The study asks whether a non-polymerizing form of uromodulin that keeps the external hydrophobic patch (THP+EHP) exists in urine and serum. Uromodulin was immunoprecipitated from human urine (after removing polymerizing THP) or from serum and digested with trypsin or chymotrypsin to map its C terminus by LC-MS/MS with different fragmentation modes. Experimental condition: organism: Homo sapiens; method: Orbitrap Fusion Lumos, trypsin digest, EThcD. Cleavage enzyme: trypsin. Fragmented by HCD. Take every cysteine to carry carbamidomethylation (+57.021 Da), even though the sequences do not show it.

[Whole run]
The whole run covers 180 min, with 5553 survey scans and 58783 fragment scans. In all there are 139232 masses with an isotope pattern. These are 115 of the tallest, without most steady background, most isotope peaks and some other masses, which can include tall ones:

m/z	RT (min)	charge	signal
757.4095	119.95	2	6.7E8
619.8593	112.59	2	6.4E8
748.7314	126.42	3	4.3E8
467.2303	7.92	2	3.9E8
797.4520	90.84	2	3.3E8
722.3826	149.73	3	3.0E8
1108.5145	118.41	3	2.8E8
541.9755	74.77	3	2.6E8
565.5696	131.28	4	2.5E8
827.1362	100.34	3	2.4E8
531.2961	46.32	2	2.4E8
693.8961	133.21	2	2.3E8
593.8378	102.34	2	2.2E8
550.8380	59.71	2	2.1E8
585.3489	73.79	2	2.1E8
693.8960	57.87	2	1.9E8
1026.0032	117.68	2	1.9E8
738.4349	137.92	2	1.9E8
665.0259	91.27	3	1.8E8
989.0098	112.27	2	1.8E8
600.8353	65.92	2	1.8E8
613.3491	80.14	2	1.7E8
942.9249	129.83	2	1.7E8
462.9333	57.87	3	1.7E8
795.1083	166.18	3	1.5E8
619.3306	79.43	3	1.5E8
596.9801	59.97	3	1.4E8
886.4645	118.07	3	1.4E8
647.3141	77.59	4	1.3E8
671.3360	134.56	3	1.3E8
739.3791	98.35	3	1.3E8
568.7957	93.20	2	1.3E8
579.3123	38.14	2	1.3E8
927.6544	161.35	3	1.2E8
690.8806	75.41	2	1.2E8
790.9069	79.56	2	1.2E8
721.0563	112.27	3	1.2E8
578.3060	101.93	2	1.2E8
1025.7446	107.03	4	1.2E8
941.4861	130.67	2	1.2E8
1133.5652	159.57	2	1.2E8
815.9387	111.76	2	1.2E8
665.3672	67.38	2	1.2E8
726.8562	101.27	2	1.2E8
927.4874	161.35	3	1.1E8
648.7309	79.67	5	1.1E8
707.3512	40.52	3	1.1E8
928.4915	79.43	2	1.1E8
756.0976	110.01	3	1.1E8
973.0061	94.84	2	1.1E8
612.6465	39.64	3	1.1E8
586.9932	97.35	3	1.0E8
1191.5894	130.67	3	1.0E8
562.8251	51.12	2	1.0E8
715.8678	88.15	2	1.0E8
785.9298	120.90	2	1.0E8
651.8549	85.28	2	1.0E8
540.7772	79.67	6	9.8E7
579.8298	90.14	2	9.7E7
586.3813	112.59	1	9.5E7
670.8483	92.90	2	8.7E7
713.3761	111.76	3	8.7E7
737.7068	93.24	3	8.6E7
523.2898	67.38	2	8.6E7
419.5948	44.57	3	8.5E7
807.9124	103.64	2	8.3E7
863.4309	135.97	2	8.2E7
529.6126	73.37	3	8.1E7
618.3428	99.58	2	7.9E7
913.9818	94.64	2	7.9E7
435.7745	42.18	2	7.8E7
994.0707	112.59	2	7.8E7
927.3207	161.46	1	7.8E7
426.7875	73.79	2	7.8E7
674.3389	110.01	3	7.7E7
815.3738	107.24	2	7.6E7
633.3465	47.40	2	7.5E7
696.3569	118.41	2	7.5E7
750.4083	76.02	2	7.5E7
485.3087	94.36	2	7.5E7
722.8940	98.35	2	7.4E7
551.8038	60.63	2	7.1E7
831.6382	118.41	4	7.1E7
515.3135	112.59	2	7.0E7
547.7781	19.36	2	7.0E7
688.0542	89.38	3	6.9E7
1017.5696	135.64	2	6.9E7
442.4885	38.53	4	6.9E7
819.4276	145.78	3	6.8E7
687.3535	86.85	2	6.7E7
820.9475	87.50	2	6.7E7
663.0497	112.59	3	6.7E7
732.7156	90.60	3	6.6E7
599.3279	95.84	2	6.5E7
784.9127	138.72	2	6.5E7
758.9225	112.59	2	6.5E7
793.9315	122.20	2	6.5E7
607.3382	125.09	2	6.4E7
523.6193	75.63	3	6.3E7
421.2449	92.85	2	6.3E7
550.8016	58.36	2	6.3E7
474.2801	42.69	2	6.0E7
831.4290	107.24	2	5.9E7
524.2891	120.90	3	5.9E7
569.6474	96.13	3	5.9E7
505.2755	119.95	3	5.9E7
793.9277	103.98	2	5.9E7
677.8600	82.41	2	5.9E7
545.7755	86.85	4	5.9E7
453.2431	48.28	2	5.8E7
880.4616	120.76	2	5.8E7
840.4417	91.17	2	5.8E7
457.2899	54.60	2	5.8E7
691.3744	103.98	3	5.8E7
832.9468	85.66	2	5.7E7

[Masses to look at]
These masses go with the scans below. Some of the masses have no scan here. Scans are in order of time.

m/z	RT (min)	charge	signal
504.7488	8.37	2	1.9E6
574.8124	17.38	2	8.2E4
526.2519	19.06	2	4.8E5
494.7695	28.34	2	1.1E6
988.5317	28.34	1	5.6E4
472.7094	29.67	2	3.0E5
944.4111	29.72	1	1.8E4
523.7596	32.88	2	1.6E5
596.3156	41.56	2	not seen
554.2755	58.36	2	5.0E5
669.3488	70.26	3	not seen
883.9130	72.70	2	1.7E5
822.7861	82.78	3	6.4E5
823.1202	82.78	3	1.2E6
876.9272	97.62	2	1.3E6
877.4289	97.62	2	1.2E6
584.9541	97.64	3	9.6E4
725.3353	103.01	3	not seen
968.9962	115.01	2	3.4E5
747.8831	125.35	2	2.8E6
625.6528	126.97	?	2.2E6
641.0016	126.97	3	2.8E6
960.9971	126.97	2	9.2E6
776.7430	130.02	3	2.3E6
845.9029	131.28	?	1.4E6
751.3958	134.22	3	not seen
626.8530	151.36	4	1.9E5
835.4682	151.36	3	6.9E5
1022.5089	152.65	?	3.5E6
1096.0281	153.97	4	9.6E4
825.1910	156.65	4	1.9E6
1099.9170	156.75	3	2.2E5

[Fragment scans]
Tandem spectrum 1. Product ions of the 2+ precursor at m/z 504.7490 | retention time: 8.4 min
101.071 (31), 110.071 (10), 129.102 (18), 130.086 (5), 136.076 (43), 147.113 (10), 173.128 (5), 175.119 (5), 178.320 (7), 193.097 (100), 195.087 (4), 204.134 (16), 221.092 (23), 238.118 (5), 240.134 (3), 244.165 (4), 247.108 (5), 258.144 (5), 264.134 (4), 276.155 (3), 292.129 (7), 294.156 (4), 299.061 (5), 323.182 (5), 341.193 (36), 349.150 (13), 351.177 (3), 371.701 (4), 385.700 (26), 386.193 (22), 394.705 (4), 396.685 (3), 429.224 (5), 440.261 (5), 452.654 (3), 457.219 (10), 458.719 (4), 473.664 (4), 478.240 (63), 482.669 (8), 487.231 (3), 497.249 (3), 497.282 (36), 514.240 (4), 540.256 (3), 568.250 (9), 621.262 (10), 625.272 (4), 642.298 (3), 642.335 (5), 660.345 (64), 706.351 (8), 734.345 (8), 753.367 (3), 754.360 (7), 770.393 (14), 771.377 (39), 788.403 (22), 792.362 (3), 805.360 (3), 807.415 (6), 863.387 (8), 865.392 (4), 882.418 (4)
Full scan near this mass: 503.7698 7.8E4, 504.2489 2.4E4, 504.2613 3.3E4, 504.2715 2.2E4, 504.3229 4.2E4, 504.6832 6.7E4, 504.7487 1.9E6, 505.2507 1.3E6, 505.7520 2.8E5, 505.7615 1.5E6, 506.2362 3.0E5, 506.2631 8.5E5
Ions assigned:
- 147.113: y1 +K
- 204.134: y2 +G
- 341.193: y3 +H
- 440.261: y4 +V
- 497.282: y5 +G
- 660.345: y6 +Y
- 788.403: y7 +Q
- 394.705: y7^2
- 221.092: b2 +GY
- 349.150: b3 +Q
- 805.360: b7
- 129.102: y1-18
- 130.086: y1-17
- 323.182: y3-18
- 771.377: y7-17
- 386.193: y7-17^2
- 193.097: a2
- 195.087: internal HG
- 264.134: internal YQ-28
- 292.129: internal YQ
- 294.156: internal GVH
- 351.177: internal GVHG
- 457.219: internal YGVH
- 101.071: imm(Q)
- 110.071: imm(H)
- 136.076: imm(Y)
Best candidate: GYQYGVHGK (0.99)

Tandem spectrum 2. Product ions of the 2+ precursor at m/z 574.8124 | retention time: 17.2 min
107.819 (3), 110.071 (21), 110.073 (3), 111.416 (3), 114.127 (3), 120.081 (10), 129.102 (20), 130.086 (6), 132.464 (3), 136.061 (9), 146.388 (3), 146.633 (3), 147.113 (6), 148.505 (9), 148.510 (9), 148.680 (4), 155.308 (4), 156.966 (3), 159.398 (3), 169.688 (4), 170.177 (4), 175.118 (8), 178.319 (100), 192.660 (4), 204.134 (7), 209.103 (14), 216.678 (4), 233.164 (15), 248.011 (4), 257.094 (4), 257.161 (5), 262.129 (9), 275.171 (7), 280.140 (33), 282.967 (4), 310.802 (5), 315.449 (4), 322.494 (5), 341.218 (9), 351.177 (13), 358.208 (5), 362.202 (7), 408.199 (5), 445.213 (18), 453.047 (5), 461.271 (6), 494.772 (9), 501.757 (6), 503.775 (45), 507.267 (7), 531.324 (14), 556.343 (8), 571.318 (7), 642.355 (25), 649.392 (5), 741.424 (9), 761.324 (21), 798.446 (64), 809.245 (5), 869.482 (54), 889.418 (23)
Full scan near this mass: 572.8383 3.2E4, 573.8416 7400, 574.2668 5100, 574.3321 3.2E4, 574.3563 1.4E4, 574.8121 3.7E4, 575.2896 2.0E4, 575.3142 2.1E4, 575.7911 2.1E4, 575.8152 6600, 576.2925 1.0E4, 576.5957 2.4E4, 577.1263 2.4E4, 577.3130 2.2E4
Ions assigned:
- 175.118: y1 +R
- 571.318: y5
- 642.355: y6 +A
- 741.424: y7 +V
- 798.446: y8 +G
- 869.482: y9 +A
- 503.775: y10^2 +H
- 280.140: b3 +AAH
- 351.177: b4 +A
- 408.199: b5 +G
- 507.267: b6 +V
- 494.772: y10-18^2
- 262.129: b3-18
- 209.103: internal AH
- 110.071: imm(H)
Best candidate: AAHAGVAPELGR (0.99)

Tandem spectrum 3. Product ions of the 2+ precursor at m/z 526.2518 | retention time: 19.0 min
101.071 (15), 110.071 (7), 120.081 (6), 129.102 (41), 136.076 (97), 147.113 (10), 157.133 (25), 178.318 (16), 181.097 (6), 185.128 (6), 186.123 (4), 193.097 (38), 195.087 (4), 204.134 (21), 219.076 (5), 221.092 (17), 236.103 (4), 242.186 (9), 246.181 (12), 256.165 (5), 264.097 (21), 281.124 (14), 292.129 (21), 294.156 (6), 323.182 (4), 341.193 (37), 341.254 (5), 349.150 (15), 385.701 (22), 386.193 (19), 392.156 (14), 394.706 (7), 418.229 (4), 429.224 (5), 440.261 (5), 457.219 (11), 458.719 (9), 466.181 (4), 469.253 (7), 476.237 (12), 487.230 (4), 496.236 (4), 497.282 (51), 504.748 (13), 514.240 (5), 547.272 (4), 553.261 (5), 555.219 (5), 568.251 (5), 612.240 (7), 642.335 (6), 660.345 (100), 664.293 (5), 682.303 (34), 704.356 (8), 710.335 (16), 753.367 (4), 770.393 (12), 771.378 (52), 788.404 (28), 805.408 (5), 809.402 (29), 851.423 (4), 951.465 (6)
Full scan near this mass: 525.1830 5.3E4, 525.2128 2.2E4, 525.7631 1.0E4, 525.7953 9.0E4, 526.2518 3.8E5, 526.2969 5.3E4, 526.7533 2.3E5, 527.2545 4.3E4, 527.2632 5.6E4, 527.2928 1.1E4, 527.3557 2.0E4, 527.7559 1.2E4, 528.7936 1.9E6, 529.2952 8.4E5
Against scan 1, the neutral mass is about 43.01 Da heavier. Shared peaks include that scan's y1, y2, y3, y4, y5, y6, y7 and y7^2. Moved by the same mass: that scan's b2 to 264.097, b3 to 392.156.
Ions assigned:
- 147.113: y1 +K
- 204.134: y2 +G
- 341.193: y3 +H
- 440.261: y4 +V
- 497.282: y5 +G
- 660.345: y6 +Y
- 788.404: y7 +Q
- 394.706: y7^2
- 951.465: y8 +Y
- 476.237: y8^2
- 264.097: b2 +[Carbamyl]-GY
- 392.156: b3 +Q
- 555.219: b4 +Y
- 612.240: b5 +G
- 129.102: y1-18
- 186.123: y2-18
- 323.182: y3-18
- 771.378: y7-17
- 386.193: y7-17^2
- 236.103: a2
- 193.097: internal YG-28
- 195.087: internal HG
- 221.092: internal YG
- 292.129: internal YQ
- 294.156: internal GVH
- 349.150: internal QYG
- 457.219: internal YGVH
- 101.071: imm(Q)
- 110.071: imm(H)
- 136.076: imm(Y)
Best candidate: [Carbamyl]-GYQYGVHGK (0.90)

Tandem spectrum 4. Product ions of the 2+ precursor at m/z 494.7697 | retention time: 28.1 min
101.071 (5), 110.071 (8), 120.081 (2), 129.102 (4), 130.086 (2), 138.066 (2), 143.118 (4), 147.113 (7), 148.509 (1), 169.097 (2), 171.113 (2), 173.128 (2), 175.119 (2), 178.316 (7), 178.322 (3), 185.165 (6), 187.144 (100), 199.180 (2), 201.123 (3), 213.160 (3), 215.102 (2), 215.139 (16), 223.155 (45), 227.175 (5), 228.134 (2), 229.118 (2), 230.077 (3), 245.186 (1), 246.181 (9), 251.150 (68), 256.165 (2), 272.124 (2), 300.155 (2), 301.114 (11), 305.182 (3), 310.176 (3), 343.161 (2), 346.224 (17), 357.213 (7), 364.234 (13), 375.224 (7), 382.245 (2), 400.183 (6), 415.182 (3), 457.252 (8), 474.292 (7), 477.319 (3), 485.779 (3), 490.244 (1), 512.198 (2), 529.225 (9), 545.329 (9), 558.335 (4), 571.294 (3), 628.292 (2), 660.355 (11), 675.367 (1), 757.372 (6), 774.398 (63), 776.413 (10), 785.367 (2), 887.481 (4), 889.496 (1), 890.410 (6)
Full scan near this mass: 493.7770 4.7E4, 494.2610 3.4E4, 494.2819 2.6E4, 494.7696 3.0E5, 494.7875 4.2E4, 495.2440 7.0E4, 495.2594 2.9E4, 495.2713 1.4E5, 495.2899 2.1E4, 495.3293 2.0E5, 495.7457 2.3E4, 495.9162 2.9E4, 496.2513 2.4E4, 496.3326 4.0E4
Ions assigned:
- 147.113: y1 +K
- 246.181: y2 +V
- 375.224: y3 +E
- 474.292: y4 +V
- 660.355: y6 +GE
- 171.113: b2 +VA
- 129.102: y1-18
- 130.086: y1-17
- 357.213: y3-18
- 143.118: a2
Best candidate: VAASGEVEVK (0.90)
Apparently also in the isolation window: VLTEAAVTGK (2+, m/z 494.79): b2 213.160, y3 305.182, y7 675.367, y8 776.413, y9 889.496

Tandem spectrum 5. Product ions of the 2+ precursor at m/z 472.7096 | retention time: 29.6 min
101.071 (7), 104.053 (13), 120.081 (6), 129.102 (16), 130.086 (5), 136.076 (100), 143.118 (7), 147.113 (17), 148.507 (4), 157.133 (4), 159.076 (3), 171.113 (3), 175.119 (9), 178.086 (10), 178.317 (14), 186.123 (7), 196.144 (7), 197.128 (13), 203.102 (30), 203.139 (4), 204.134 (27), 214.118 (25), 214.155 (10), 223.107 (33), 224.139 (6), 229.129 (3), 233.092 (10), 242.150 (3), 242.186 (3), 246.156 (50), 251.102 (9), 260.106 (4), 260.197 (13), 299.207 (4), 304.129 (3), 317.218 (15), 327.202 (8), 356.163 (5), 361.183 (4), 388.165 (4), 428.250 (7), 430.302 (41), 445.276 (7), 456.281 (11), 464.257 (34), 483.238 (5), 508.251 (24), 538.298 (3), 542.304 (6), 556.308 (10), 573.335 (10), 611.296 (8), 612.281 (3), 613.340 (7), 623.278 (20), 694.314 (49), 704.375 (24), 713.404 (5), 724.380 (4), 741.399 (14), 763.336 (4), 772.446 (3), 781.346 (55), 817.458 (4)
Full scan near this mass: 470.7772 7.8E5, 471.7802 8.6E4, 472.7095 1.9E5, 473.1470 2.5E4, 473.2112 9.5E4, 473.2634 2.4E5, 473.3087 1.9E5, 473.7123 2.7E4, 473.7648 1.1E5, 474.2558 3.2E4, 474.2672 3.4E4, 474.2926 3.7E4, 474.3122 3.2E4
Ions assigned:
- 175.119: y1 +R
- 246.156: y2 +A
- 361.183: y3 +D
- 508.251: y4 +F
- 623.278: y5 +D
- 694.314: y6 +A
- 781.346: y7 +S
- 251.102: b2 +YS
- 229.129: y2-17
- 763.336: y7-18
- 233.092: b2-18
- 304.129: b3-18
- 223.107: a2
- 159.076: internal SA
- 120.081: imm(F)
- 136.076: imm(Y)
Best candidate: YSADFDAR (0.99)
Apparently also in the isolation window: QLMQQLGK (2+, m/z 473.26): y1 147.113, y2 204.134, b2 242.150, y3 317.218, y4 445.276, y5 573.335, y6 704.375, y7 817.458

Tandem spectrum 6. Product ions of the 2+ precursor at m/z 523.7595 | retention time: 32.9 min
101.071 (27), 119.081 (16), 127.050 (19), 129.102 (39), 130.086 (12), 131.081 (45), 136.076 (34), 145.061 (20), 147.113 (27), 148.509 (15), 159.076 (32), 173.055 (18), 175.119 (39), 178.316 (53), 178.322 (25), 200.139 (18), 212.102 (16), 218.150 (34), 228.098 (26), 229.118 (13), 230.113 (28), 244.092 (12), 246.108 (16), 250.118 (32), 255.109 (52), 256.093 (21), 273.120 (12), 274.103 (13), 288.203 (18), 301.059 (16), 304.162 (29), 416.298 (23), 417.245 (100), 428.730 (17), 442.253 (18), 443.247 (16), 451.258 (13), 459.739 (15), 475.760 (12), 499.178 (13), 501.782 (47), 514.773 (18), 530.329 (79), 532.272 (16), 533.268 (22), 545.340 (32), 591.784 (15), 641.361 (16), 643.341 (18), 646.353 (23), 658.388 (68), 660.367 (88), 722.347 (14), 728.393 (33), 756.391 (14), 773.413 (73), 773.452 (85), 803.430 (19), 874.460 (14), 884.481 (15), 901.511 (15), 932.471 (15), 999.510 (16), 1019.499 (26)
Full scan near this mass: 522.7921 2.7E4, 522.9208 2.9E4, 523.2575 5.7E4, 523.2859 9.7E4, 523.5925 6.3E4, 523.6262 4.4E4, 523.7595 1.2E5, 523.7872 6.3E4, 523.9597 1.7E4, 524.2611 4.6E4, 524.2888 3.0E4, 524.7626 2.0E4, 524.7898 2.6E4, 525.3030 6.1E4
Ions assigned:
- 175.119: y1 +R
- 304.162: y2 +E
- 417.245: y3 +I
- 530.329: y4 +I
- 658.388: y5 +Q
- 773.413: y6 +D
- 874.460: y7 +T
- 173.055: b2 +DG
- 274.103: b3 +T
- 641.361: y5-17
- 756.391: y6-17
- 428.730: y7-18^2
- 256.093: b3-18
- 499.178: b5-18
- 145.061: a2
- 246.108: a3
- 101.071: imm(Q)
Best candidate: DGTDQIIER (0.99)

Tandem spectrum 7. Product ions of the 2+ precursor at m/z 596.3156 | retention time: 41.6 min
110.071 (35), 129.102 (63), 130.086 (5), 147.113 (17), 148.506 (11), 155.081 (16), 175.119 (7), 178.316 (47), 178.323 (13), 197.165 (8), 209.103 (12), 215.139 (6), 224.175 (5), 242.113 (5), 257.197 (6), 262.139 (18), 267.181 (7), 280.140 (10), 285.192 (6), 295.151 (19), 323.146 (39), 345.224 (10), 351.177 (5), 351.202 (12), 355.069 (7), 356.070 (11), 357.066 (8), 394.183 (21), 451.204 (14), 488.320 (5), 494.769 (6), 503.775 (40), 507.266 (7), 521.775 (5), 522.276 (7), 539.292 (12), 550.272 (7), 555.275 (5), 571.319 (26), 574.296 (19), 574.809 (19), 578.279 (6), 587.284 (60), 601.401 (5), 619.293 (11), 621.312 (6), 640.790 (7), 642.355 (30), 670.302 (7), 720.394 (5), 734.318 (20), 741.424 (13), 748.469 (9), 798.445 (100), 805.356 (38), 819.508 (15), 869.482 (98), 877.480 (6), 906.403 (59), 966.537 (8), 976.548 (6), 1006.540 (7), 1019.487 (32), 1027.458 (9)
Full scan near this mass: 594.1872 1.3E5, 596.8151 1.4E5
Against scan 2, this peptide measures about 43.01 Da heavier. Shared peaks include scan 2's y1, y5, y6, y7, y8, y9 and y10^2. Moved by the same mass: scan 2's b3 to 323.146, b4 to 394.183, b5 to 451.204, b6 to 550.272.
Ions assigned:
- 175.119: y1 +R
- 345.224: y3 +LG
- 571.319: y5 +PE
- 642.355: y6 +A
- 741.424: y7 +V
- 798.445: y8 +G
- 869.482: y9 +A
- 1006.540: y10 +H
- 503.775: y10^2
- 539.292: y11^2 +A
- 323.146: b3 +[Carbamyl]-AAH
- 394.183: b4 +A
- 451.204: b5 +G
- 550.272: b6 +V
- 621.312: b7 +A
- 494.769: y10-18^2
- 295.151: a3
- 522.276: a6
- 209.103: internal AH
- 280.140: internal AHA
- 110.071: imm(H)
Best candidate: [Carbamyl]-AAHAGVAPELGR (0.85) or something unlisted (0.15)

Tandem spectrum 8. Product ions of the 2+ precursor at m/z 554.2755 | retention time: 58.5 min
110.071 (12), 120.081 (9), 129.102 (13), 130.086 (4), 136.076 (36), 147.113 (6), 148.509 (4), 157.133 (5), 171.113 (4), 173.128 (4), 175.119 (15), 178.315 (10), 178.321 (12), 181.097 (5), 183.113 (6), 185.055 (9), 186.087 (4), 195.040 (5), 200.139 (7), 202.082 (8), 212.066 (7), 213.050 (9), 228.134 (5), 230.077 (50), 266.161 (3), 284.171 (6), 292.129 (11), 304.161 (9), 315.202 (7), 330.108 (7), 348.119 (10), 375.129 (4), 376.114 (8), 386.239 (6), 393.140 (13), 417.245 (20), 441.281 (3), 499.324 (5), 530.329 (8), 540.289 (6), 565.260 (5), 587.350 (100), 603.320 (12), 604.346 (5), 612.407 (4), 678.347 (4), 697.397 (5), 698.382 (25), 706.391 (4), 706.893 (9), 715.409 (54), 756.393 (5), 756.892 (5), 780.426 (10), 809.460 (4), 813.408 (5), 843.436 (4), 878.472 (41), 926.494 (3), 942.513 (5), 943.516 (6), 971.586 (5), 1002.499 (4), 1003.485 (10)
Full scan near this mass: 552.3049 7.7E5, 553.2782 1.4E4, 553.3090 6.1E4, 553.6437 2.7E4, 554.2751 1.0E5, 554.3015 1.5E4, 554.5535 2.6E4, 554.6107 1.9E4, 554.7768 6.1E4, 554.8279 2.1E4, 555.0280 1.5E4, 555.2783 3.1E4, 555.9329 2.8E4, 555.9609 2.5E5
Ions assigned:
- 175.119: y1 +R
- 304.161: y2 +E
- 417.245: y3 +L
- 530.329: y4 +L
- 587.350: y5 +G
- 715.409: y6 +Q
- 878.472: y7 +Y
- 230.077: b2 +DN
- 393.140: b3 +Y
- 697.397: y6-18
- 698.382: y6-17
- 212.066: b2-18
- 213.050: b2-17
- 375.129: b3-18
- 376.114: b3-17
- 202.082: a2
- 171.113: internal GL
- 186.087: internal QG
- 292.129: internal YQ
- 136.076: imm(Y)
Best candidate: DNYQGLLER (0.99)

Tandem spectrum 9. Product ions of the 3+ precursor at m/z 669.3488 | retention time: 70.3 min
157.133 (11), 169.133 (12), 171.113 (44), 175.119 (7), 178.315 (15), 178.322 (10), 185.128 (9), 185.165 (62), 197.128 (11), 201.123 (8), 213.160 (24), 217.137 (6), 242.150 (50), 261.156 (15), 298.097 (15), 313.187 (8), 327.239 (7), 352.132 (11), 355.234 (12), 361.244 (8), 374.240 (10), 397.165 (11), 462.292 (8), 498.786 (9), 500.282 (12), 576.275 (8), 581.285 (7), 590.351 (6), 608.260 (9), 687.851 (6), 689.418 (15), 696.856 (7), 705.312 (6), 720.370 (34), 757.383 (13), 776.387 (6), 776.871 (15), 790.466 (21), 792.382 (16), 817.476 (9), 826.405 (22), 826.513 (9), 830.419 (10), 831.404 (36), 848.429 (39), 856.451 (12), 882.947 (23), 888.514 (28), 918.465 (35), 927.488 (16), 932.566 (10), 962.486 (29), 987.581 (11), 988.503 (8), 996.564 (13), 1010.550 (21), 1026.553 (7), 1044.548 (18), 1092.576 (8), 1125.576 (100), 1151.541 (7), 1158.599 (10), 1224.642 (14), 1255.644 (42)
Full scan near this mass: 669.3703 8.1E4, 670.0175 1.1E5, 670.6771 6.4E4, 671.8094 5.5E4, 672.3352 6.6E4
Ions assigned:
- 261.156: y2 +NK
- 374.240: y3 +L
- 720.370: y7
- 1044.548: y10 +PVQ
- 1255.644: y12 +PN
- 696.856: y13^2 +H
- 776.871: y14^2 +C
- 826.405: y15^2 +V
- 882.947: y16^2 +L
- 918.465: y17^2 +A
- 171.113: b2 +GL
- 242.150: b3 +A
- 355.234: b4 +L
- 962.486: b9
- 1158.599: b11 +PV
- 831.404: y8-17
- 687.851: y13-18^2
- 327.239: a4
- 157.133: internal LA-28
- 169.133: internal PV-28
- 185.128: internal LA
- 197.128: internal PV
- 298.097: internal CH
- 397.165: internal VCH
Best candidate: GLALVCHPNPVQGGTMLNK (0.99)
Apparently also in the isolation window: IVDGYTNITTLK (2+, m/z 669.37): b2 213.160, y3 361.244, y4 462.292, y6 689.418, y7 790.466, y9 1010.550, y10 1125.576, y11 1224.642

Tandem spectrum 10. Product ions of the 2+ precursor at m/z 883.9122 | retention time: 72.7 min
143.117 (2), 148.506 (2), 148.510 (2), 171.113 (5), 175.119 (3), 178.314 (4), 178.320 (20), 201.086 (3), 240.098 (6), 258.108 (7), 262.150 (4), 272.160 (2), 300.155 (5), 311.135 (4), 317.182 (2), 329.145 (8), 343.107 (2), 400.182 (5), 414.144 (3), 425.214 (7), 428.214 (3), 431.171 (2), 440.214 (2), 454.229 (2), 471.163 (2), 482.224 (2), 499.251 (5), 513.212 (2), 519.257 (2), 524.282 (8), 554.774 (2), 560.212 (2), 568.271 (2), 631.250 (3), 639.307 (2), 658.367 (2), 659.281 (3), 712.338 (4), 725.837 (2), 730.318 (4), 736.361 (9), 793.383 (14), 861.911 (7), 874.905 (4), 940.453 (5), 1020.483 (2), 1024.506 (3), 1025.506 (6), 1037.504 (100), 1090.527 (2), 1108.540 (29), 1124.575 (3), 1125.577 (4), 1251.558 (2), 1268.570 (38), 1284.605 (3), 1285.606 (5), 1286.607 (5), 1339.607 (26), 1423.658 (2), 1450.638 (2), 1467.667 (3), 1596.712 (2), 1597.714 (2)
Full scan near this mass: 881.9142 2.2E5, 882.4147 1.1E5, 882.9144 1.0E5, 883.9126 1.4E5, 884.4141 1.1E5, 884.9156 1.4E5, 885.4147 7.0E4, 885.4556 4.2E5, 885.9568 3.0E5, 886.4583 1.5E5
Ions assigned:
- 175.119: y1 +R
- 262.150: y2 +S
- 425.214: y3 +Y
- 524.282: y4 +V
- 639.307: y5 +D
- 736.361: y6 +P
- 793.383: y7 +G
- 940.453: y8 +F
- 1037.504: y9 +P
- 519.257: y9^2
- 1108.540: y10 +A
- 554.774: y10^2
- 1268.570: y11 +C
- 1339.607: y12 +A
- 1467.667: y13 +Q
- 1596.712: y14 +E
- 171.113: b2 +VA
- 300.155: b3 +E
- 428.214: b4 +Q
- 499.251: b5 +A
- 659.281: b6 +C
- 730.318: b7 +A
- 1020.483: y9-17
- 1090.527: y10-18
- 1450.638: y13-17
- 482.224: b5-17
- 143.117: a2
- 272.160: a3
- 874.905: prec-18^2
- 201.086: internal AE
- 240.098: internal EQ-18
- 258.108: internal EQ
- 311.135: internal AEQ-18
- 329.145: internal AEQ
- 400.182: internal AEQA
- 431.171: internal QACA
- 1597.714: y14 isotope
Best candidate: VAEQACAPFGPDVYSR (0.99)

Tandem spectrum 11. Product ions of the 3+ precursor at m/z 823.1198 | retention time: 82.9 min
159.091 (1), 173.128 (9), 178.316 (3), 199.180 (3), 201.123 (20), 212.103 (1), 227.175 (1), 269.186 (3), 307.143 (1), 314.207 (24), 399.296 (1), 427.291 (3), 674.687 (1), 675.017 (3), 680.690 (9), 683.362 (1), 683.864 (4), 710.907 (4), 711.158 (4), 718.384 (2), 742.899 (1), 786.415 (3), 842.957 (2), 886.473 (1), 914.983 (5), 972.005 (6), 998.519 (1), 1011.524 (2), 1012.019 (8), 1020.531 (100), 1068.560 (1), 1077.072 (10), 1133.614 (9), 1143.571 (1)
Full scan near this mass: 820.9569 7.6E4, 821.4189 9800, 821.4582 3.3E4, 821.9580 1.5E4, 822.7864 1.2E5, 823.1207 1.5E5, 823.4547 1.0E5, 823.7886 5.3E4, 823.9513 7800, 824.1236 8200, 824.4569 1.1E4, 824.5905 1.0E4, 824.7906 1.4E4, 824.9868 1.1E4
Ions assigned:
- 742.899: y13^2
- 786.415: y14^2 +S
- 842.957: y15^2 +L
- 886.473: y16^2 +S
- 914.983: y17^2 +G
- 972.005: y18^2 +N
- 1020.531: y19^2 +P
- 1077.072: y20^2 +I
- 718.384: y20^3
- 1133.614: y21^2 +I
- 201.123: b2 +TV
- 314.207: b3 +I
- 427.291: b4 +I
- 1011.524: y19-18^2
- 1012.019: y19-17^2
- 1068.560: y20-17^2
- 173.128: a2
- 399.296: a4
- 199.180: internal II-28
- 212.103: internal PN
- 227.175: internal II
Best candidate: TVIIPNGSLSNGLITNTNRQPTR picked at isotope +1 (0.85) or something unlisted (0.15)

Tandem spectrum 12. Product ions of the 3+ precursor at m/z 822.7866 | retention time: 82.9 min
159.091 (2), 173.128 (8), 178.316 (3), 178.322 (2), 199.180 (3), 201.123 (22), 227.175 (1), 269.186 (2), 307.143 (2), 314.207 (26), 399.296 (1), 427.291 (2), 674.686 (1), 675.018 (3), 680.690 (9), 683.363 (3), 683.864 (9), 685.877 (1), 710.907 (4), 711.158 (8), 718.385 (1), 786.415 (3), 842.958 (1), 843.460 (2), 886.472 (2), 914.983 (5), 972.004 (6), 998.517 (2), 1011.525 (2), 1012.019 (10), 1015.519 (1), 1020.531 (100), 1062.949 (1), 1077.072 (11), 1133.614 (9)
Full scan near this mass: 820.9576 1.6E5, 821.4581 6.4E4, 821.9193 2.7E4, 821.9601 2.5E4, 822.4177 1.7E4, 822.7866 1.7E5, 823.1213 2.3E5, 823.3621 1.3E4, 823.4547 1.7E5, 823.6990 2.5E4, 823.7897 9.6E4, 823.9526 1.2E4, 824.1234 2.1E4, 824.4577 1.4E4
Ions assigned:
- 685.877: y12^2
- 786.415: y14^2 +SN
- 842.958: y15^2 +L
- 886.472: y16^2 +S
- 914.983: y17^2 +G
- 972.004: y18^2 +N
- 1020.531: y19^2 +P
- 1077.072: y20^2 +I
- 718.385: y20^3
- 1133.614: y21^2 +I
- 201.123: b2 +TV
- 314.207: b3 +I
- 427.291: b4 +I
- 1011.525: y19-18^2
- 1012.019: y19-17^2
- 173.128: a2
- 399.296: a4
- 199.180: internal II-28
- 227.175: internal II
- 843.460: y15^2 isotope
Best candidate: TVIIPNGSLSNGLITNTNRQPTR (0.60) or TVIIPNGSLSNGIITNTNRQPTR (0.20) or TVILPNGSLSNGIITNTNRQPTR (0.10)
Mass alone cannot separate the I and L versions.

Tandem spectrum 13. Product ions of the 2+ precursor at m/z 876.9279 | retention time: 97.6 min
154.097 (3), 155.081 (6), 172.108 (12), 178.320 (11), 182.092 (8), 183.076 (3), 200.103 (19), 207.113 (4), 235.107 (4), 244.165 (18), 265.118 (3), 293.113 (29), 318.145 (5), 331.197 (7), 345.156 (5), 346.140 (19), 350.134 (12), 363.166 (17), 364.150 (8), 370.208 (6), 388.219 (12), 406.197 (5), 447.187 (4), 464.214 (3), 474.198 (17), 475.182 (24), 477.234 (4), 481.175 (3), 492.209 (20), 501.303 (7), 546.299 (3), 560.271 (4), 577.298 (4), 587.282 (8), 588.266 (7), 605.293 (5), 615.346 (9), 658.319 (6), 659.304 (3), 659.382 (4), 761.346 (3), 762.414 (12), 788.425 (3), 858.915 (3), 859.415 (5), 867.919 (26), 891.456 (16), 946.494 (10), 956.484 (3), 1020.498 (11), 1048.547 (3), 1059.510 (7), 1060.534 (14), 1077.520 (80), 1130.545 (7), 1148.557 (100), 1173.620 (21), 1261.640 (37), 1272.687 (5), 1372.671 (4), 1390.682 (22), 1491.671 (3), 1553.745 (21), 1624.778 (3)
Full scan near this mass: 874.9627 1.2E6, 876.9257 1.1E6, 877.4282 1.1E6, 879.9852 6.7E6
Ions assigned:
- 244.165: y2 +PK
- 331.197: y3 +S
- 388.219: y4 +G
- 501.303: y5 +L
- 615.346: y6 +N
- 762.414: y7 +F
- 891.456: y8 +E
- 1020.498: y9 +E
- 1077.520: y10 +G
- 1148.557: y11 +A
- 1261.640: y12 +I
- 1390.682: y13 +E
- 1553.745: y14 +Y
- 1624.778: y15 +A
- 200.103: b2 +QA
- 363.166: b3 +Y
- 492.209: b4 +E
- 605.293: b5 +I
- 370.208: y4-18
- 1059.510: y10-18
- 1130.545: y11-18
- 1372.671: y13-18
- 182.092: b2-18
- 183.076: b2-17
- 345.156: b3-18
- 346.140: b3-17
- 474.198: b4-18
- 475.182: b4-17
- 587.282: b5-18
- 588.266: b5-17
- 658.319: b6-18
- 659.304: b6-17
- 1491.671: b14-18
- 172.108: a2
- 464.214: a4
- 577.298: a5
- 867.919: prec-18^2
- 265.118: internal YE-28
- 293.113: internal YE
- 364.150: internal AYE
- 406.197: internal YEI
- 477.234: internal AYEI
Best candidate: QAYEIAGEEFNLGSPK (0.99)
Apparently also in the isolation window: AYDMVLNGTELGGGSIR (2+, m/z 876.93): b2 235.107, b3 350.134, b4 481.175, y6 546.299, y7 659.382, y8 788.425, y10 946.494, y11 1060.534, y12 1173.620, y13 1272.687

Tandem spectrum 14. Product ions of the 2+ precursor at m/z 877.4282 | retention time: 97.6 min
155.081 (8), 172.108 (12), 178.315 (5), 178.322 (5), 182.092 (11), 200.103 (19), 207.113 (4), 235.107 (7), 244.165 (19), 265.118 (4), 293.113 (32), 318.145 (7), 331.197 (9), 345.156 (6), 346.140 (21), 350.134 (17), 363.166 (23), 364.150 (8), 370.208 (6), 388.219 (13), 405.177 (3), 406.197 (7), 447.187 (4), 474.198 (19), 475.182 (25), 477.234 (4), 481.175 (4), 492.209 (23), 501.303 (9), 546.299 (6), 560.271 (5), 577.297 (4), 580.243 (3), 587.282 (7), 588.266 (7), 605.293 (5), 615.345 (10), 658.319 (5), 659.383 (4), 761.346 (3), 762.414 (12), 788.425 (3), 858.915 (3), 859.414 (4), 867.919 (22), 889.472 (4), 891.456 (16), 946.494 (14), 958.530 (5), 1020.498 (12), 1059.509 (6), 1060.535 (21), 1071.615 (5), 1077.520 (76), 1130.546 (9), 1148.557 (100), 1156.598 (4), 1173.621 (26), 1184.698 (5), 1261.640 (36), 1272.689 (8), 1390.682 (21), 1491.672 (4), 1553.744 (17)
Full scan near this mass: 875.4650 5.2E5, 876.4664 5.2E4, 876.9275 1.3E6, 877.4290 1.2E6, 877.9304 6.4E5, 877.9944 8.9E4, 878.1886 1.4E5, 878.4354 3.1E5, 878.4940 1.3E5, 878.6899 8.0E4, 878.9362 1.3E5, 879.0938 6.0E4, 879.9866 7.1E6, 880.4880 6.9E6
Ions assigned:
- 244.165: y2 +PK
- 331.197: y3 +S
- 388.219: y4 +G
- 501.303: y5 +L
- 615.345: y6 +N
- 762.414: y7 +F
- 891.456: y8 +E
- 1020.498: y9 +E
- 1077.520: y10 +G
- 1148.557: y11 +A
- 1261.640: y12 +I
- 1390.682: y13 +E
- 1553.744: y14 +Y
- 200.103: b2 +QA
- 363.166: b3 +Y
- 492.209: b4 +E
- 605.293: b5 +I
- 370.208: y4-18
- 1059.509: y10-18
- 1130.546: y11-18
- 182.092: b2-18
- 345.156: b3-18
- 346.140: b3-17
- 474.198: b4-18
- 475.182: b4-17
- 587.282: b5-18
- 588.266: b5-17
- 658.319: b6-18
- 1491.672: b14-18
- 172.108: a2
- 577.297: a5
- 867.919: prec-18^2
- 207.113: internal AY-28
- 235.107: internal AY
- 265.118: internal YE-28
- 293.113: internal YE
- 364.150: internal AYE
- 406.197: internal YEI
- 477.234: internal AYEI
Best candidate: QAYEIAGEEFNLGSPK picked at isotope +1 (0.99)

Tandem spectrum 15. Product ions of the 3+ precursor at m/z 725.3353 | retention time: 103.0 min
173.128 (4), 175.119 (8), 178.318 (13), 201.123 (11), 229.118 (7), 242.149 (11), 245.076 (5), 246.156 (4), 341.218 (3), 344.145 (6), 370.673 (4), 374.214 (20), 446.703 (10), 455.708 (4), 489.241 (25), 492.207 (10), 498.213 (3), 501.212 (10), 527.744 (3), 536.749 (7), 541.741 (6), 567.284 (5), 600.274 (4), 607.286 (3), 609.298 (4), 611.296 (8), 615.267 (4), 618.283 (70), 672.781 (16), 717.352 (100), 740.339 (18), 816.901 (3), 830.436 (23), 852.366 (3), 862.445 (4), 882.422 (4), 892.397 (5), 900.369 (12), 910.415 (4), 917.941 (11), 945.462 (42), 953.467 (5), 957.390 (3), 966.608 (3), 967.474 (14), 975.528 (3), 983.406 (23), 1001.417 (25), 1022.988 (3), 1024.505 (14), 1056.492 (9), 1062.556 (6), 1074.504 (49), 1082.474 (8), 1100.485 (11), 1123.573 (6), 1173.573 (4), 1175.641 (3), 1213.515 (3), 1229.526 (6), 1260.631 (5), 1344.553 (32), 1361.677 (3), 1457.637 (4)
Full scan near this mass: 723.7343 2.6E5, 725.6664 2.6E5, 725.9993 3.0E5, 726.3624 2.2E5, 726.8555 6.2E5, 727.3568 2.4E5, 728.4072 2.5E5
Ions assigned:
- 175.119: y1 +R
- 246.156: y2 +A
- 374.214: y3 +Q
- 489.241: y4 +D
- 618.283: y5 +E
- 717.352: y6 +V
- 830.436: y7 +I
- 945.462: y8 +D
- 1074.504: y9 +E
- 1173.573: y10 +V
- 498.213: b5
- 740.339: b7 +VE[Methyl]
- 370.673: b7^2
- 900.369: b8 +C
- 1001.417: b9 +T
- 501.212: b9^2
- 1100.485: b10 +V
- 1229.526: b11 +E
- 615.267: b11^2
- 1344.553: b12 +D
- 672.781: b12^2
- 1457.637: b13 +I
- 600.274: y5-18
- 1056.492: y9-18
- 983.406: b9-18
- 492.207: b9-18^2
- 1082.474: b10-18
- 541.741: b10-18^2
- 173.128: internal TV-28
- 201.123: internal TV
- 229.118: internal VE
- 245.076: internal ED
- 344.145: internal VED
Best candidate: MGATHVE[Methyl]CTVEDIVEDQAR (0.50) or something unlisted (0.50)

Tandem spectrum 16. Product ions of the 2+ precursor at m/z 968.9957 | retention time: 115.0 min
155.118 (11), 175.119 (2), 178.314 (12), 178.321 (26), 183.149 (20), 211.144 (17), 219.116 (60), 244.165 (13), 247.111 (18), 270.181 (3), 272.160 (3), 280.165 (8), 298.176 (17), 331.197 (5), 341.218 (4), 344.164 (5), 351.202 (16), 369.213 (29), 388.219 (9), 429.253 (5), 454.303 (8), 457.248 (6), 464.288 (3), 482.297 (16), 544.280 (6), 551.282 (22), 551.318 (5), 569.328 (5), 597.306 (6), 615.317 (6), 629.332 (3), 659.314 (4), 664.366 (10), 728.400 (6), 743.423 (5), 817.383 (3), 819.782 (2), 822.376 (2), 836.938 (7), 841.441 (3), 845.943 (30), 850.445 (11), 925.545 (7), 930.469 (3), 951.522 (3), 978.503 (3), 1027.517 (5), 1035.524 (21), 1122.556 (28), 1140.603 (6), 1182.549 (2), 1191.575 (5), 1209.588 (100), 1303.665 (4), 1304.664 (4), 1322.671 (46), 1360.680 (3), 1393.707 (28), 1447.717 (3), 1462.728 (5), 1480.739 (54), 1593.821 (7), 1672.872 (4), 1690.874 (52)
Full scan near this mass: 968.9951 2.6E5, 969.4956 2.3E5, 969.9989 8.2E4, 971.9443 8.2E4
Ions assigned:
- 244.165: y2 +PK
- 331.197: y3 +S
- 388.219: y4 +G
- 551.282: y5 +Y
- 664.366: y6 +I
- 850.445: y7 +W
- 978.503: y8 +Q
- 1035.524: y9 +G
- 1122.556: y10 +S
- 1209.588: y11 +S
- 1322.671: y12 +I
- 1393.707: y13 +A
- 1480.739: y14 +S
- 1593.821: y15 +L
- 1690.874: y16 +P
- 845.943: y16^2
- 247.111: b2 +M[Oxidation]V
- 344.164: b3 +P
- 457.248: b4 +L
- 544.280: b5 +S
- 615.317: b6 +A
- 728.400: b7 +I
- 1191.575: y11-18
- 1304.664: y12-18
- 1462.728: y14-18
- 1672.872: y16-18
- 836.938: y16-18^2
- 280.165: b3-64
- 551.318: b6-64
- 597.306: b6-18
- 219.116: a2
- 429.253: a4
- 183.149: internal PL-28
- 211.144: internal PL
- 272.160: internal LSA
- 298.176: internal PLS
- 369.213: internal PLSA
- 482.297: internal PLSAI
- 569.328: internal PLSAIS
Best candidate: M[Oxidation]VPLSAISSGQWIYGSPK (0.99)

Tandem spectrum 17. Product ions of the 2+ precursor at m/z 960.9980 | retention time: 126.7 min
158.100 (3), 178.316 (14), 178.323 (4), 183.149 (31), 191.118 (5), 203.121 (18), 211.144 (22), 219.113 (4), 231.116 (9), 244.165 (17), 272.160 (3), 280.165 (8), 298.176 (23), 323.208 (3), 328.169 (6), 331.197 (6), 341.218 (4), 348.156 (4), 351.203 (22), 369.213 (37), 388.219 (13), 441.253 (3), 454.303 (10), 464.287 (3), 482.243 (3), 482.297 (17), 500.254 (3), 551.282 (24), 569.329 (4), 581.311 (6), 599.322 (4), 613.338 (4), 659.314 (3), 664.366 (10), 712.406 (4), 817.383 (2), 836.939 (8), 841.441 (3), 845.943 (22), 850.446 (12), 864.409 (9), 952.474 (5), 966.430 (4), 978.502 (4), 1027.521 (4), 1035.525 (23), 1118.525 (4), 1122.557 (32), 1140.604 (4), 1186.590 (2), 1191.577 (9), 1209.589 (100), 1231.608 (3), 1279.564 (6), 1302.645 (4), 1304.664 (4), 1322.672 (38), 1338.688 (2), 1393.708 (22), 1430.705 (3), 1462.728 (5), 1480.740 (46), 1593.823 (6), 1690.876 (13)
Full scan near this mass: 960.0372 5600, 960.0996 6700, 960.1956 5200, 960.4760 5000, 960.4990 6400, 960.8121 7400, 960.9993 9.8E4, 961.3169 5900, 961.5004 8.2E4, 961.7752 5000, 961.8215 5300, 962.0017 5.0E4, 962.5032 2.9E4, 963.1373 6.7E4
Relative to scan 16, the neutral mass is about 16.00 Da lighter. Recurring here: scan 16's y10, y11, y12, y13, y14, y15, y16 and y16^2. Moved by the same mass: that scan's b2 to 231.116, b3 to 328.169, b4 to 441.253, b6 to 599.322, b7 to 712.406.
Ions assigned:
- 244.165: y2 +PK
- 331.197: y3 +S
- 388.219: y4 +G
- 551.282: y5 +Y
- 664.366: y6 +I
- 850.446: y7 +W
- 978.502: y8 +Q
- 1035.525: y9 +G
- 1122.557: y10 +S
- 1209.589: y11 +S
- 1322.672: y12 +I
- 1393.708: y13 +A
- 1480.740: y14 +S
- 1593.823: y15 +L
- 1690.876: y16 +P
- 845.943: y16^2
- 231.116: b2 +MV
- 328.169: b3 +P
- 441.253: b4 +L
- 599.322: b6 +SA
- 712.406: b7 +I
- 1191.577: y11-18
- 1304.664: y12-18
- 1462.728: y14-18
- 836.939: y16-18^2
- 581.311: b6-18
- 203.121: a2
- 183.149: internal PL-28
- 211.144: internal PL
- 272.160: internal LSA
- 280.165: internal PLS-18
- 298.176: internal PLS
- 369.213: internal PLSA
- 482.297: internal PLSAI
- 569.329: internal PLSAIS
Best candidate: MVPLSAISSGQWIYGSPK (0.99)

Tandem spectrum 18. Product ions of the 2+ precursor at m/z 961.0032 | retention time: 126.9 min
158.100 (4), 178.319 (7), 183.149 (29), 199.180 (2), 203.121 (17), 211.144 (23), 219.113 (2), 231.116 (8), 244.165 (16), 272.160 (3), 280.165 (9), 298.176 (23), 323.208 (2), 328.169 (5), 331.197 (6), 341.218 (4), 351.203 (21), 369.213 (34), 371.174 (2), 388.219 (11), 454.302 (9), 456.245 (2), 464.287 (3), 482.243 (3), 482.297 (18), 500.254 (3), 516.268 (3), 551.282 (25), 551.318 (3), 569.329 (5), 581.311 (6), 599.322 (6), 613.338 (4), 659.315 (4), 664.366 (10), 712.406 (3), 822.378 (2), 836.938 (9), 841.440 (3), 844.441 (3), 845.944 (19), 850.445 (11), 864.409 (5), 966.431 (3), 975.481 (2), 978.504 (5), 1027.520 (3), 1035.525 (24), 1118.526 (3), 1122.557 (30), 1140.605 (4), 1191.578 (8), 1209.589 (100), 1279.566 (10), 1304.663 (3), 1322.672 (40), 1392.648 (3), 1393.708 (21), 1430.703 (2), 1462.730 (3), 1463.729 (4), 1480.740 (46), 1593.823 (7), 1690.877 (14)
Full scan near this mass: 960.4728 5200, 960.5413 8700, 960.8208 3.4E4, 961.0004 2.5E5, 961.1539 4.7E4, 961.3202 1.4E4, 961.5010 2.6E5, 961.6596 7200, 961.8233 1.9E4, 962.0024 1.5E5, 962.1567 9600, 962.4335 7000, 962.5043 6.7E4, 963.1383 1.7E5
The same precursor as scan 17 and at about the same time. The peaks in common include scan 17's y10, y11, y12, y13, y14, y15, y16 and y16^2.
Ions assigned:
- 244.165: y2 +PK
- 331.197: y3 +S
- 388.219: y4 +G
- 551.282: y5 +Y
- 664.366: y6 +I
- 850.445: y7 +W
- 978.504: y8 +Q
- 1035.525: y9 +G
- 1122.557: y10 +S
- 1209.589: y11 +S
- 1322.672: y12 +I
- 1393.708: y13 +A
- 1480.740: y14 +S
- 1593.823: y15 +L
- 1690.877: y16 +P
- 845.944: y16^2
- 231.116: b2 +MV
- 328.169: b3 +P
- 599.322: b6 +LSA
- 712.406: b7 +I
- 1191.578: y11-18
- 1304.663: y12-18
- 1462.730: y14-18
- 836.938: y16-18^2
- 581.311: b6-18
- 203.121: a2
- 183.149: internal PL-28
- 211.144: internal PL
- 272.160: internal LSA
- 280.165: internal PLS-18
- 298.176: internal PLS
- 369.213: internal PLSA
- 482.297: internal PLSAI
- 569.329: internal PLSAIS
- 1463.729: y14-18 isotope
Best candidate: MVPLSAISSGQWIYGSPK (0.99)

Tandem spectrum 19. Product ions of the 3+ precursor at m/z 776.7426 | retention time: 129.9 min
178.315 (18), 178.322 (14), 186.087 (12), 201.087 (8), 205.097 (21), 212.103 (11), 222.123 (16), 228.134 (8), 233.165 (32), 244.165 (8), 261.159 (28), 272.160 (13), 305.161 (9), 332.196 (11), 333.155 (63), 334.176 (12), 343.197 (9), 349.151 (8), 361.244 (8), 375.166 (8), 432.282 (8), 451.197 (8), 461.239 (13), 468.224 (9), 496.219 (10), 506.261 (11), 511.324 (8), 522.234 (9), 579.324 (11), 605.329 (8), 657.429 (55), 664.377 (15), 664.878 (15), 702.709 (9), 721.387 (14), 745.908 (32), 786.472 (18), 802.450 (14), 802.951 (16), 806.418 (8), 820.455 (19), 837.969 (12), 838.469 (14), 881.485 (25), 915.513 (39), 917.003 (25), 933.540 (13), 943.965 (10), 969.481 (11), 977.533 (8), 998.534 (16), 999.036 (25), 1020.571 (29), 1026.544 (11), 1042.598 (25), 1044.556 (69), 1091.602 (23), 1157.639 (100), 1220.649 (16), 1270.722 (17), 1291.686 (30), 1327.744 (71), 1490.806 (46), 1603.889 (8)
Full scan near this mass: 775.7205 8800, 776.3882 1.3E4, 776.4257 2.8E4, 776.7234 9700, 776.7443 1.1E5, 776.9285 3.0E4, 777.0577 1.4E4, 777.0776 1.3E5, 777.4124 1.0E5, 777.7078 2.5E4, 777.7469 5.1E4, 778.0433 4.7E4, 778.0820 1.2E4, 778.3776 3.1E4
Ions assigned:
- 361.244: y3 +TLK
- 432.282: y4 +A
- 657.429: y6 +PK
- 786.472: y7 +E
- 915.513: y8 +E
- 1044.556: y9 +E
- 1157.639: y10 +L
- 579.324: y10^2
- 1270.722: y11 +I
- 1327.744: y12 +G
- 664.377: y12^2
- 1490.806: y13 +Y
- 745.908: y13^2
- 1603.889: y14 +L
- 802.450: y14^2
- 837.969: y15^2 +A
- 881.485: y16^2 +S
- 917.003: y17^2 +A
- 998.534: y18^2 +Y
- 205.097: b2 +FG
- 333.155: b3 +Q
- 496.219: b4 +Y
- 1026.544: y9-18
- 305.161: a3
- 468.224: a4
- 186.087: internal GQ
- 272.160: internal SAL
- 334.176: internal LYG
- 343.197: internal ASAL
- 349.151: internal GQY
- 511.324: internal PKATL
- 664.878: y12^2 isotope
- 802.951: y14^2 isotope
- 838.469: y15^2 isotope
- 999.036: y18^2 isotope
Best candidate: FGQYASALYGILEEEPKATLK (0.99)

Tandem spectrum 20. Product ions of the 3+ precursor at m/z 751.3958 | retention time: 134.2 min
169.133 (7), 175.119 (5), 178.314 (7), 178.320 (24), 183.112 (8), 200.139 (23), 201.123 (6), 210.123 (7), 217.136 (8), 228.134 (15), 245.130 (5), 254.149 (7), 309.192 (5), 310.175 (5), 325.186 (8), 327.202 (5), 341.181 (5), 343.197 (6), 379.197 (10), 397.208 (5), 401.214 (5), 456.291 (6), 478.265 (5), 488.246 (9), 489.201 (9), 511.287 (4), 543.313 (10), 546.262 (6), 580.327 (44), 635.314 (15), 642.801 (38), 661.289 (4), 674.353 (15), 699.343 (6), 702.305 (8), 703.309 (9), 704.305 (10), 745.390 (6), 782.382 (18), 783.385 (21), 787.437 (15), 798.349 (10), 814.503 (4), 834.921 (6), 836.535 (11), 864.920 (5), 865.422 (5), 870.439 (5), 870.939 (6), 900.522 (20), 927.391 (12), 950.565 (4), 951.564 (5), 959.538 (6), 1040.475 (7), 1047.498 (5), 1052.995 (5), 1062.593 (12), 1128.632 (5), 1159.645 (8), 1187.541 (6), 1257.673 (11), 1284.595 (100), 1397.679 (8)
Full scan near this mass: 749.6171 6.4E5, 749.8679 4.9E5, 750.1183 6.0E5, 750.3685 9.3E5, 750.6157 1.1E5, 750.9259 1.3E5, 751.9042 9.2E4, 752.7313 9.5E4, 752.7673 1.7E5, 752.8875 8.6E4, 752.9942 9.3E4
Ions assigned:
- 546.262: y5
- 661.289: y6 +D
- 798.349: y7 +H
- 927.391: y8 +E
- 1040.475: y9 +L
- 1187.541: y10 +F
- 1284.595: y11 +P
- 642.801: y11^2
- 1397.679: y12 +I
- 699.343: y12^2
- 834.921: y15^2 +ASL
- 870.439: y16^2 +A
- 228.134: b2 +QV
- 327.202: b3 +V
- 210.123: b2-18
- 309.192: b3-18
- 310.175: b3-17
- 397.208: b4-17
- 950.565: b10-18
- 787.437: b15-18^2
- 200.139: a2
- 745.390: prec-18^3
- 183.112: internal SL-18
- 201.123: internal SL
- 245.130: internal PF
- 343.197: internal AASL
- 870.939: y16^2 isotope
- 951.564: b10-18 isotope
Best candidate: QVVSVAASLIPFLEHDDANRA (0.99)

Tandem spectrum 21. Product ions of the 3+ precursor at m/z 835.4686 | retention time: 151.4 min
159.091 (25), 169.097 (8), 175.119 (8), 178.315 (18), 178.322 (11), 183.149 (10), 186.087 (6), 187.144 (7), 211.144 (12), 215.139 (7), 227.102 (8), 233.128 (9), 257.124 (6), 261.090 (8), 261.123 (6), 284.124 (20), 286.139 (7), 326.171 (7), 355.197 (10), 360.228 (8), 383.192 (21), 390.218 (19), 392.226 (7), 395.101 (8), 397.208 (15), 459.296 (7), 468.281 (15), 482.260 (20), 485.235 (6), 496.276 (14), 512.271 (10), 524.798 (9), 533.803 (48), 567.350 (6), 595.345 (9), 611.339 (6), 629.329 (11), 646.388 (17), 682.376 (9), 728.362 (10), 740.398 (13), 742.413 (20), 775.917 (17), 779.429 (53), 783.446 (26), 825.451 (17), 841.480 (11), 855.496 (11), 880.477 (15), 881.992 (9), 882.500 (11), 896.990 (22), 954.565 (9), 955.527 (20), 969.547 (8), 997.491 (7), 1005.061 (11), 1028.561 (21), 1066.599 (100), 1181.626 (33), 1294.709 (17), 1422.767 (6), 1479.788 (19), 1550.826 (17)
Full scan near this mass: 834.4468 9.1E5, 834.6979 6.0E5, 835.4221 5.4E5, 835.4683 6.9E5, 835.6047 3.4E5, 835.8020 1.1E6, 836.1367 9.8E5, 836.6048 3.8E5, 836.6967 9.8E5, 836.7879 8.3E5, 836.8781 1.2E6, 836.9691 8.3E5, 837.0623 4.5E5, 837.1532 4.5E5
Ions assigned:
- 175.119: y1 +R
- 646.388: y6
- 783.446: y7 +H
- 392.226: y7^2
- 969.547: y9 +SV
- 1066.599: y10 +P
- 533.803: y10^2
- 1181.626: y11 +D
- 1294.709: y12 +L
- 1422.767: y13 +Q
- 1479.788: y14 +G
- 740.398: y14^2
- 1550.826: y15 +A
- 775.917: y15^2
- 825.451: y16^2 +V
- 881.992: y17^2 +L
- 955.527: y18^2 +F
- 1005.061: y19^2 +V
- 211.144: b2 +LP
- 397.208: b4 +AD
- 496.276: b5 +V
- 595.345: b6 +V
- 742.413: b7 +F
- 855.496: b8 +L
- 954.565: b9 +V
- 524.798: y10-18^2
- 183.149: a2
- 468.281: a5
- 567.350: a6
- 169.097: internal PA
- 186.087: internal GQ
- 257.124: internal AGQ
- 284.124: internal PAD
- 286.139: internal ADV
- 326.171: internal LDP
- 360.228: internal VFL
- 383.192: internal PADV
- 459.296: internal VVFL
- 482.260: internal PADVV
- 629.329: internal PADVVF
- 882.500: y17^2 isotope
Best candidate: LPADVVFLVAGQLDPSVHTTAVVR (0.99)

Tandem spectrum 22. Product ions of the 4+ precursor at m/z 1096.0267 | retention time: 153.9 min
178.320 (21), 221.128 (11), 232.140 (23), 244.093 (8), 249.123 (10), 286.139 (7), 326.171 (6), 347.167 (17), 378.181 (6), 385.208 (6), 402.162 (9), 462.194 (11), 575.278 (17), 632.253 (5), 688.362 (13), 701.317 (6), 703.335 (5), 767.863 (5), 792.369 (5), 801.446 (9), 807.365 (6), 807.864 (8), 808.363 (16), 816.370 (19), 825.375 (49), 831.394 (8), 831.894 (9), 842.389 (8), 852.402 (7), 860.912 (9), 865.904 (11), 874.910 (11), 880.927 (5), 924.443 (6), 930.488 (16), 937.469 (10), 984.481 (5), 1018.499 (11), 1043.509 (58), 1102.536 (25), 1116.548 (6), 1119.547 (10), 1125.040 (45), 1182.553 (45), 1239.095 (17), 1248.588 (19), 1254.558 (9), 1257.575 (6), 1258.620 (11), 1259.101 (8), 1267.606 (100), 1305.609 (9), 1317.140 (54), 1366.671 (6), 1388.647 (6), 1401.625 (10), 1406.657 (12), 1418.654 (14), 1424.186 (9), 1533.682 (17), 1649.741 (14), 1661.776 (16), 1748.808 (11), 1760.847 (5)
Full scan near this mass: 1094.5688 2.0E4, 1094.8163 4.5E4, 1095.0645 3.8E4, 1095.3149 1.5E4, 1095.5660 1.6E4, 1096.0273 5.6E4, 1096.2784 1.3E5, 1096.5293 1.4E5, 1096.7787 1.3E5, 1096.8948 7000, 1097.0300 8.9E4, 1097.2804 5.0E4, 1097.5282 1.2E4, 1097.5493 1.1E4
Ions assigned:
- 232.140: y2 +GR
- 347.167: y3 +D
- 462.194: y4 +D
- 575.278: y5 +L
- 688.362: y6 +L
- 801.446: y7 +L
- 930.488: y8 +E
- 1102.536: y10 +GD
- 1258.620: y12 +GV
- 1418.654: y13 +C
- 1533.682: y14 +D
- 1661.776: y15 +K
- 831.394: y15^2
- 1760.847: y16 +V
- 880.927: y16^2
- 937.469: y17^2 +L
- 1043.509: y19^2 +PD
- 1125.040: y20^2 +Y
- 1182.553: y21^2 +D
- 1239.095: y22^2 +I
- 1267.606: y23^2 +G
- 1317.140: y24^2 +V
- 1366.671: y25^2 +V
- 1424.186: y26^2 +D
- 249.123: b2 +FT
- 808.363: b7
- 1018.499: b9 +PL
- 1119.547: b10 +T
- 1248.588: b11 +E
- 1305.609: b12 +G
- 1406.657: b13 +T
- 767.863: b14^2 +Q
- 1649.741: b15 +D
- 825.375: b15^2
- 1748.808: b16 +V
- 874.910: b16^2
- 924.443: b17^2 +V
- 1401.625: y13-17
- 701.317: y13-17^2
- 1259.101: y23-17^2
- 378.181: b3-18
- 1388.647: b13-18
- 816.370: b15-18^2
- 865.904: b16-18^2
- 221.128: a2
- 244.093: internal QD
- 286.139: internal GID
- 326.171: internal PDL
- 385.208: internal VGID
- 402.162: internal GTQD
- 831.894: y15^2 isotope
Best candidate: FTFSTSHPLTEGTQDVVGIDYPDLVKDCGVGDELLLDDGR (0.99)

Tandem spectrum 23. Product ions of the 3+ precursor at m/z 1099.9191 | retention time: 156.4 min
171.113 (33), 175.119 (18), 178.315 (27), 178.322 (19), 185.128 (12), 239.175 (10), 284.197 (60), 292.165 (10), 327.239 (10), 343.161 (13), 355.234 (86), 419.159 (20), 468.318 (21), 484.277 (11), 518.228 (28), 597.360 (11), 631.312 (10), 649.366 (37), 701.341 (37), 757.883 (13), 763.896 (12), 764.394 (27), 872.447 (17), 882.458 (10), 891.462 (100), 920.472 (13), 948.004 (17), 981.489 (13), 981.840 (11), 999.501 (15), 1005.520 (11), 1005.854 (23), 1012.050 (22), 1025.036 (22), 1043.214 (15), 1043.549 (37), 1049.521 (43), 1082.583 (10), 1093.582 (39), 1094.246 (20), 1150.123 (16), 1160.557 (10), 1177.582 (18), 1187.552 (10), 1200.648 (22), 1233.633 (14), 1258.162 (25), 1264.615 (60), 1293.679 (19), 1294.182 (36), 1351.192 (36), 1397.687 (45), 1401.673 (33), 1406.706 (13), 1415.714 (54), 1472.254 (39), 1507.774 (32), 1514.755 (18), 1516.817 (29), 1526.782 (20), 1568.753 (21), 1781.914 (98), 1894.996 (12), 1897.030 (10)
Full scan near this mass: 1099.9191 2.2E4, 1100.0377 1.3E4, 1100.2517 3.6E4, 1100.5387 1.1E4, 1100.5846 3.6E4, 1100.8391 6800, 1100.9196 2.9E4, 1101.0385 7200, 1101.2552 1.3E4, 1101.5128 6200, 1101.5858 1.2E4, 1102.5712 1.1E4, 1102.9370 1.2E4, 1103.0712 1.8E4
Ions assigned:
- 175.119: y1 +R
- 649.366: y5
- 764.394: y6 +D
- 1049.521: y9 +GLD
- 1177.582: y10 +Q
- 1264.615: y11 +S
- 1401.673: y12 +H
- 701.341: y12^2
- 1514.755: y13 +L
- 757.883: y13^2
- 1781.914: y16 +PGI
- 891.462: y16^2
- 1894.996: y17 +I
- 948.004: y17^2
- 1012.050: y18^2 +K
- 1093.582: y19^2 +Y
- 1150.123: y20^2 +I
- 1200.648: y21^2 +T
- 1258.162: y22^2 +D
- 1293.679: y23^2 +A
- 1351.192: y24^2 +D
- 1415.714: y25^2 +E
- 1472.254: y26^2 +L
- 1507.774: y27^2 +A
- 1005.520: y27^3
- 1043.214: y28^3 +I
- 171.113: b2 +AV
- 284.197: b3 +I
- 355.234: b4 +A
- 468.318: b5 +L
- 597.360: b6 +E
- 999.501: b10
- 1516.817: b14
- 1160.557: y10-17
- 882.458: y16-18^2
- 1406.706: y25-18^2
- 981.489: b10-18
- 327.239: a4
- 1094.246: prec-17^3
- 185.128: internal IA
- 292.165: internal YK
- 1005.854: y27^3 isotope
- 1043.549: y28^3 isotope
- 1294.182: y23^2 isotope
Best candidate: AVIALEDADTIYKIPGILHSQGLDDFVVER (0.99)

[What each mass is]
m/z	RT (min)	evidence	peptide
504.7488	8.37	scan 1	GYQYGVHGK
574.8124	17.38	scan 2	AAHAGVAPELGR
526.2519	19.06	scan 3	[Carbamyl]-GYQYGVHGK
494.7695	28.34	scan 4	VAASGEVEVK
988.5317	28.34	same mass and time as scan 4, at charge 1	VAASGEVEVK
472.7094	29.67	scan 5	YSADFDAR
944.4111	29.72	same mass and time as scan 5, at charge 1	YSADFDAR
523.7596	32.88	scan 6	DGTDQIIER
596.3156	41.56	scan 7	[Carbamyl]-AAHAGVAPELGR
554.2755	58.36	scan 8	DNYQGLLER
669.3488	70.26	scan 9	GLALVCHPNPVQGGTMLNK
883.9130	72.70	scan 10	VAEQACAPFGPDVYSR
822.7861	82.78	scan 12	TVIIPNGSLSNGLITNTNRQPTR (I or L uncertain)
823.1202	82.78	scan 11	TVIIPNGSLSNGLITNTNRQPTR picked at isotope +1
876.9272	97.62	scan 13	QAYEIAGEEFNLGSPK
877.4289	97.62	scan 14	QAYEIAGEEFNLGSPK picked at isotope +1
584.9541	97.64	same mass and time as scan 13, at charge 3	QAYEIAGEEFNLGSPK
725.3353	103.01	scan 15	MGATHVE[Methyl]CTVEDIVEDQAR (only a guess)
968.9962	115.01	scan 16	M[Oxidation]VPLSAISSGQWIYGSPK
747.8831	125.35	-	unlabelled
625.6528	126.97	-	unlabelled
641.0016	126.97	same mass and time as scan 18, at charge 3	MVPLSAISSGQWIYGSPK
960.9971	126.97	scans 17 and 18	MVPLSAISSGQWIYGSPK
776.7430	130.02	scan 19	FGQYASALYGILEEEPKATLK
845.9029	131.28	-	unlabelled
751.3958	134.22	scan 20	QVVSVAASLIPFLEHDDANRA
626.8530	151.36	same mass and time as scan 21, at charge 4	LPADVVFLVAGQLDPSVHTTAVVR
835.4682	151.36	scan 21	LPADVVFLVAGQLDPSVHTTAVVR
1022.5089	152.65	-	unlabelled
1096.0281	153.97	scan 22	FTFSTSHPLTEGTQDVVGIDYPDLVKDCGVGDELLLDDGR
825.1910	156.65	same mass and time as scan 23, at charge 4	AVIALEDADTIYKIPGILHSQGLDDFVVER
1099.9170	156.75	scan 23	AVIALEDADTIYKIPGILHSQGLDDFVVER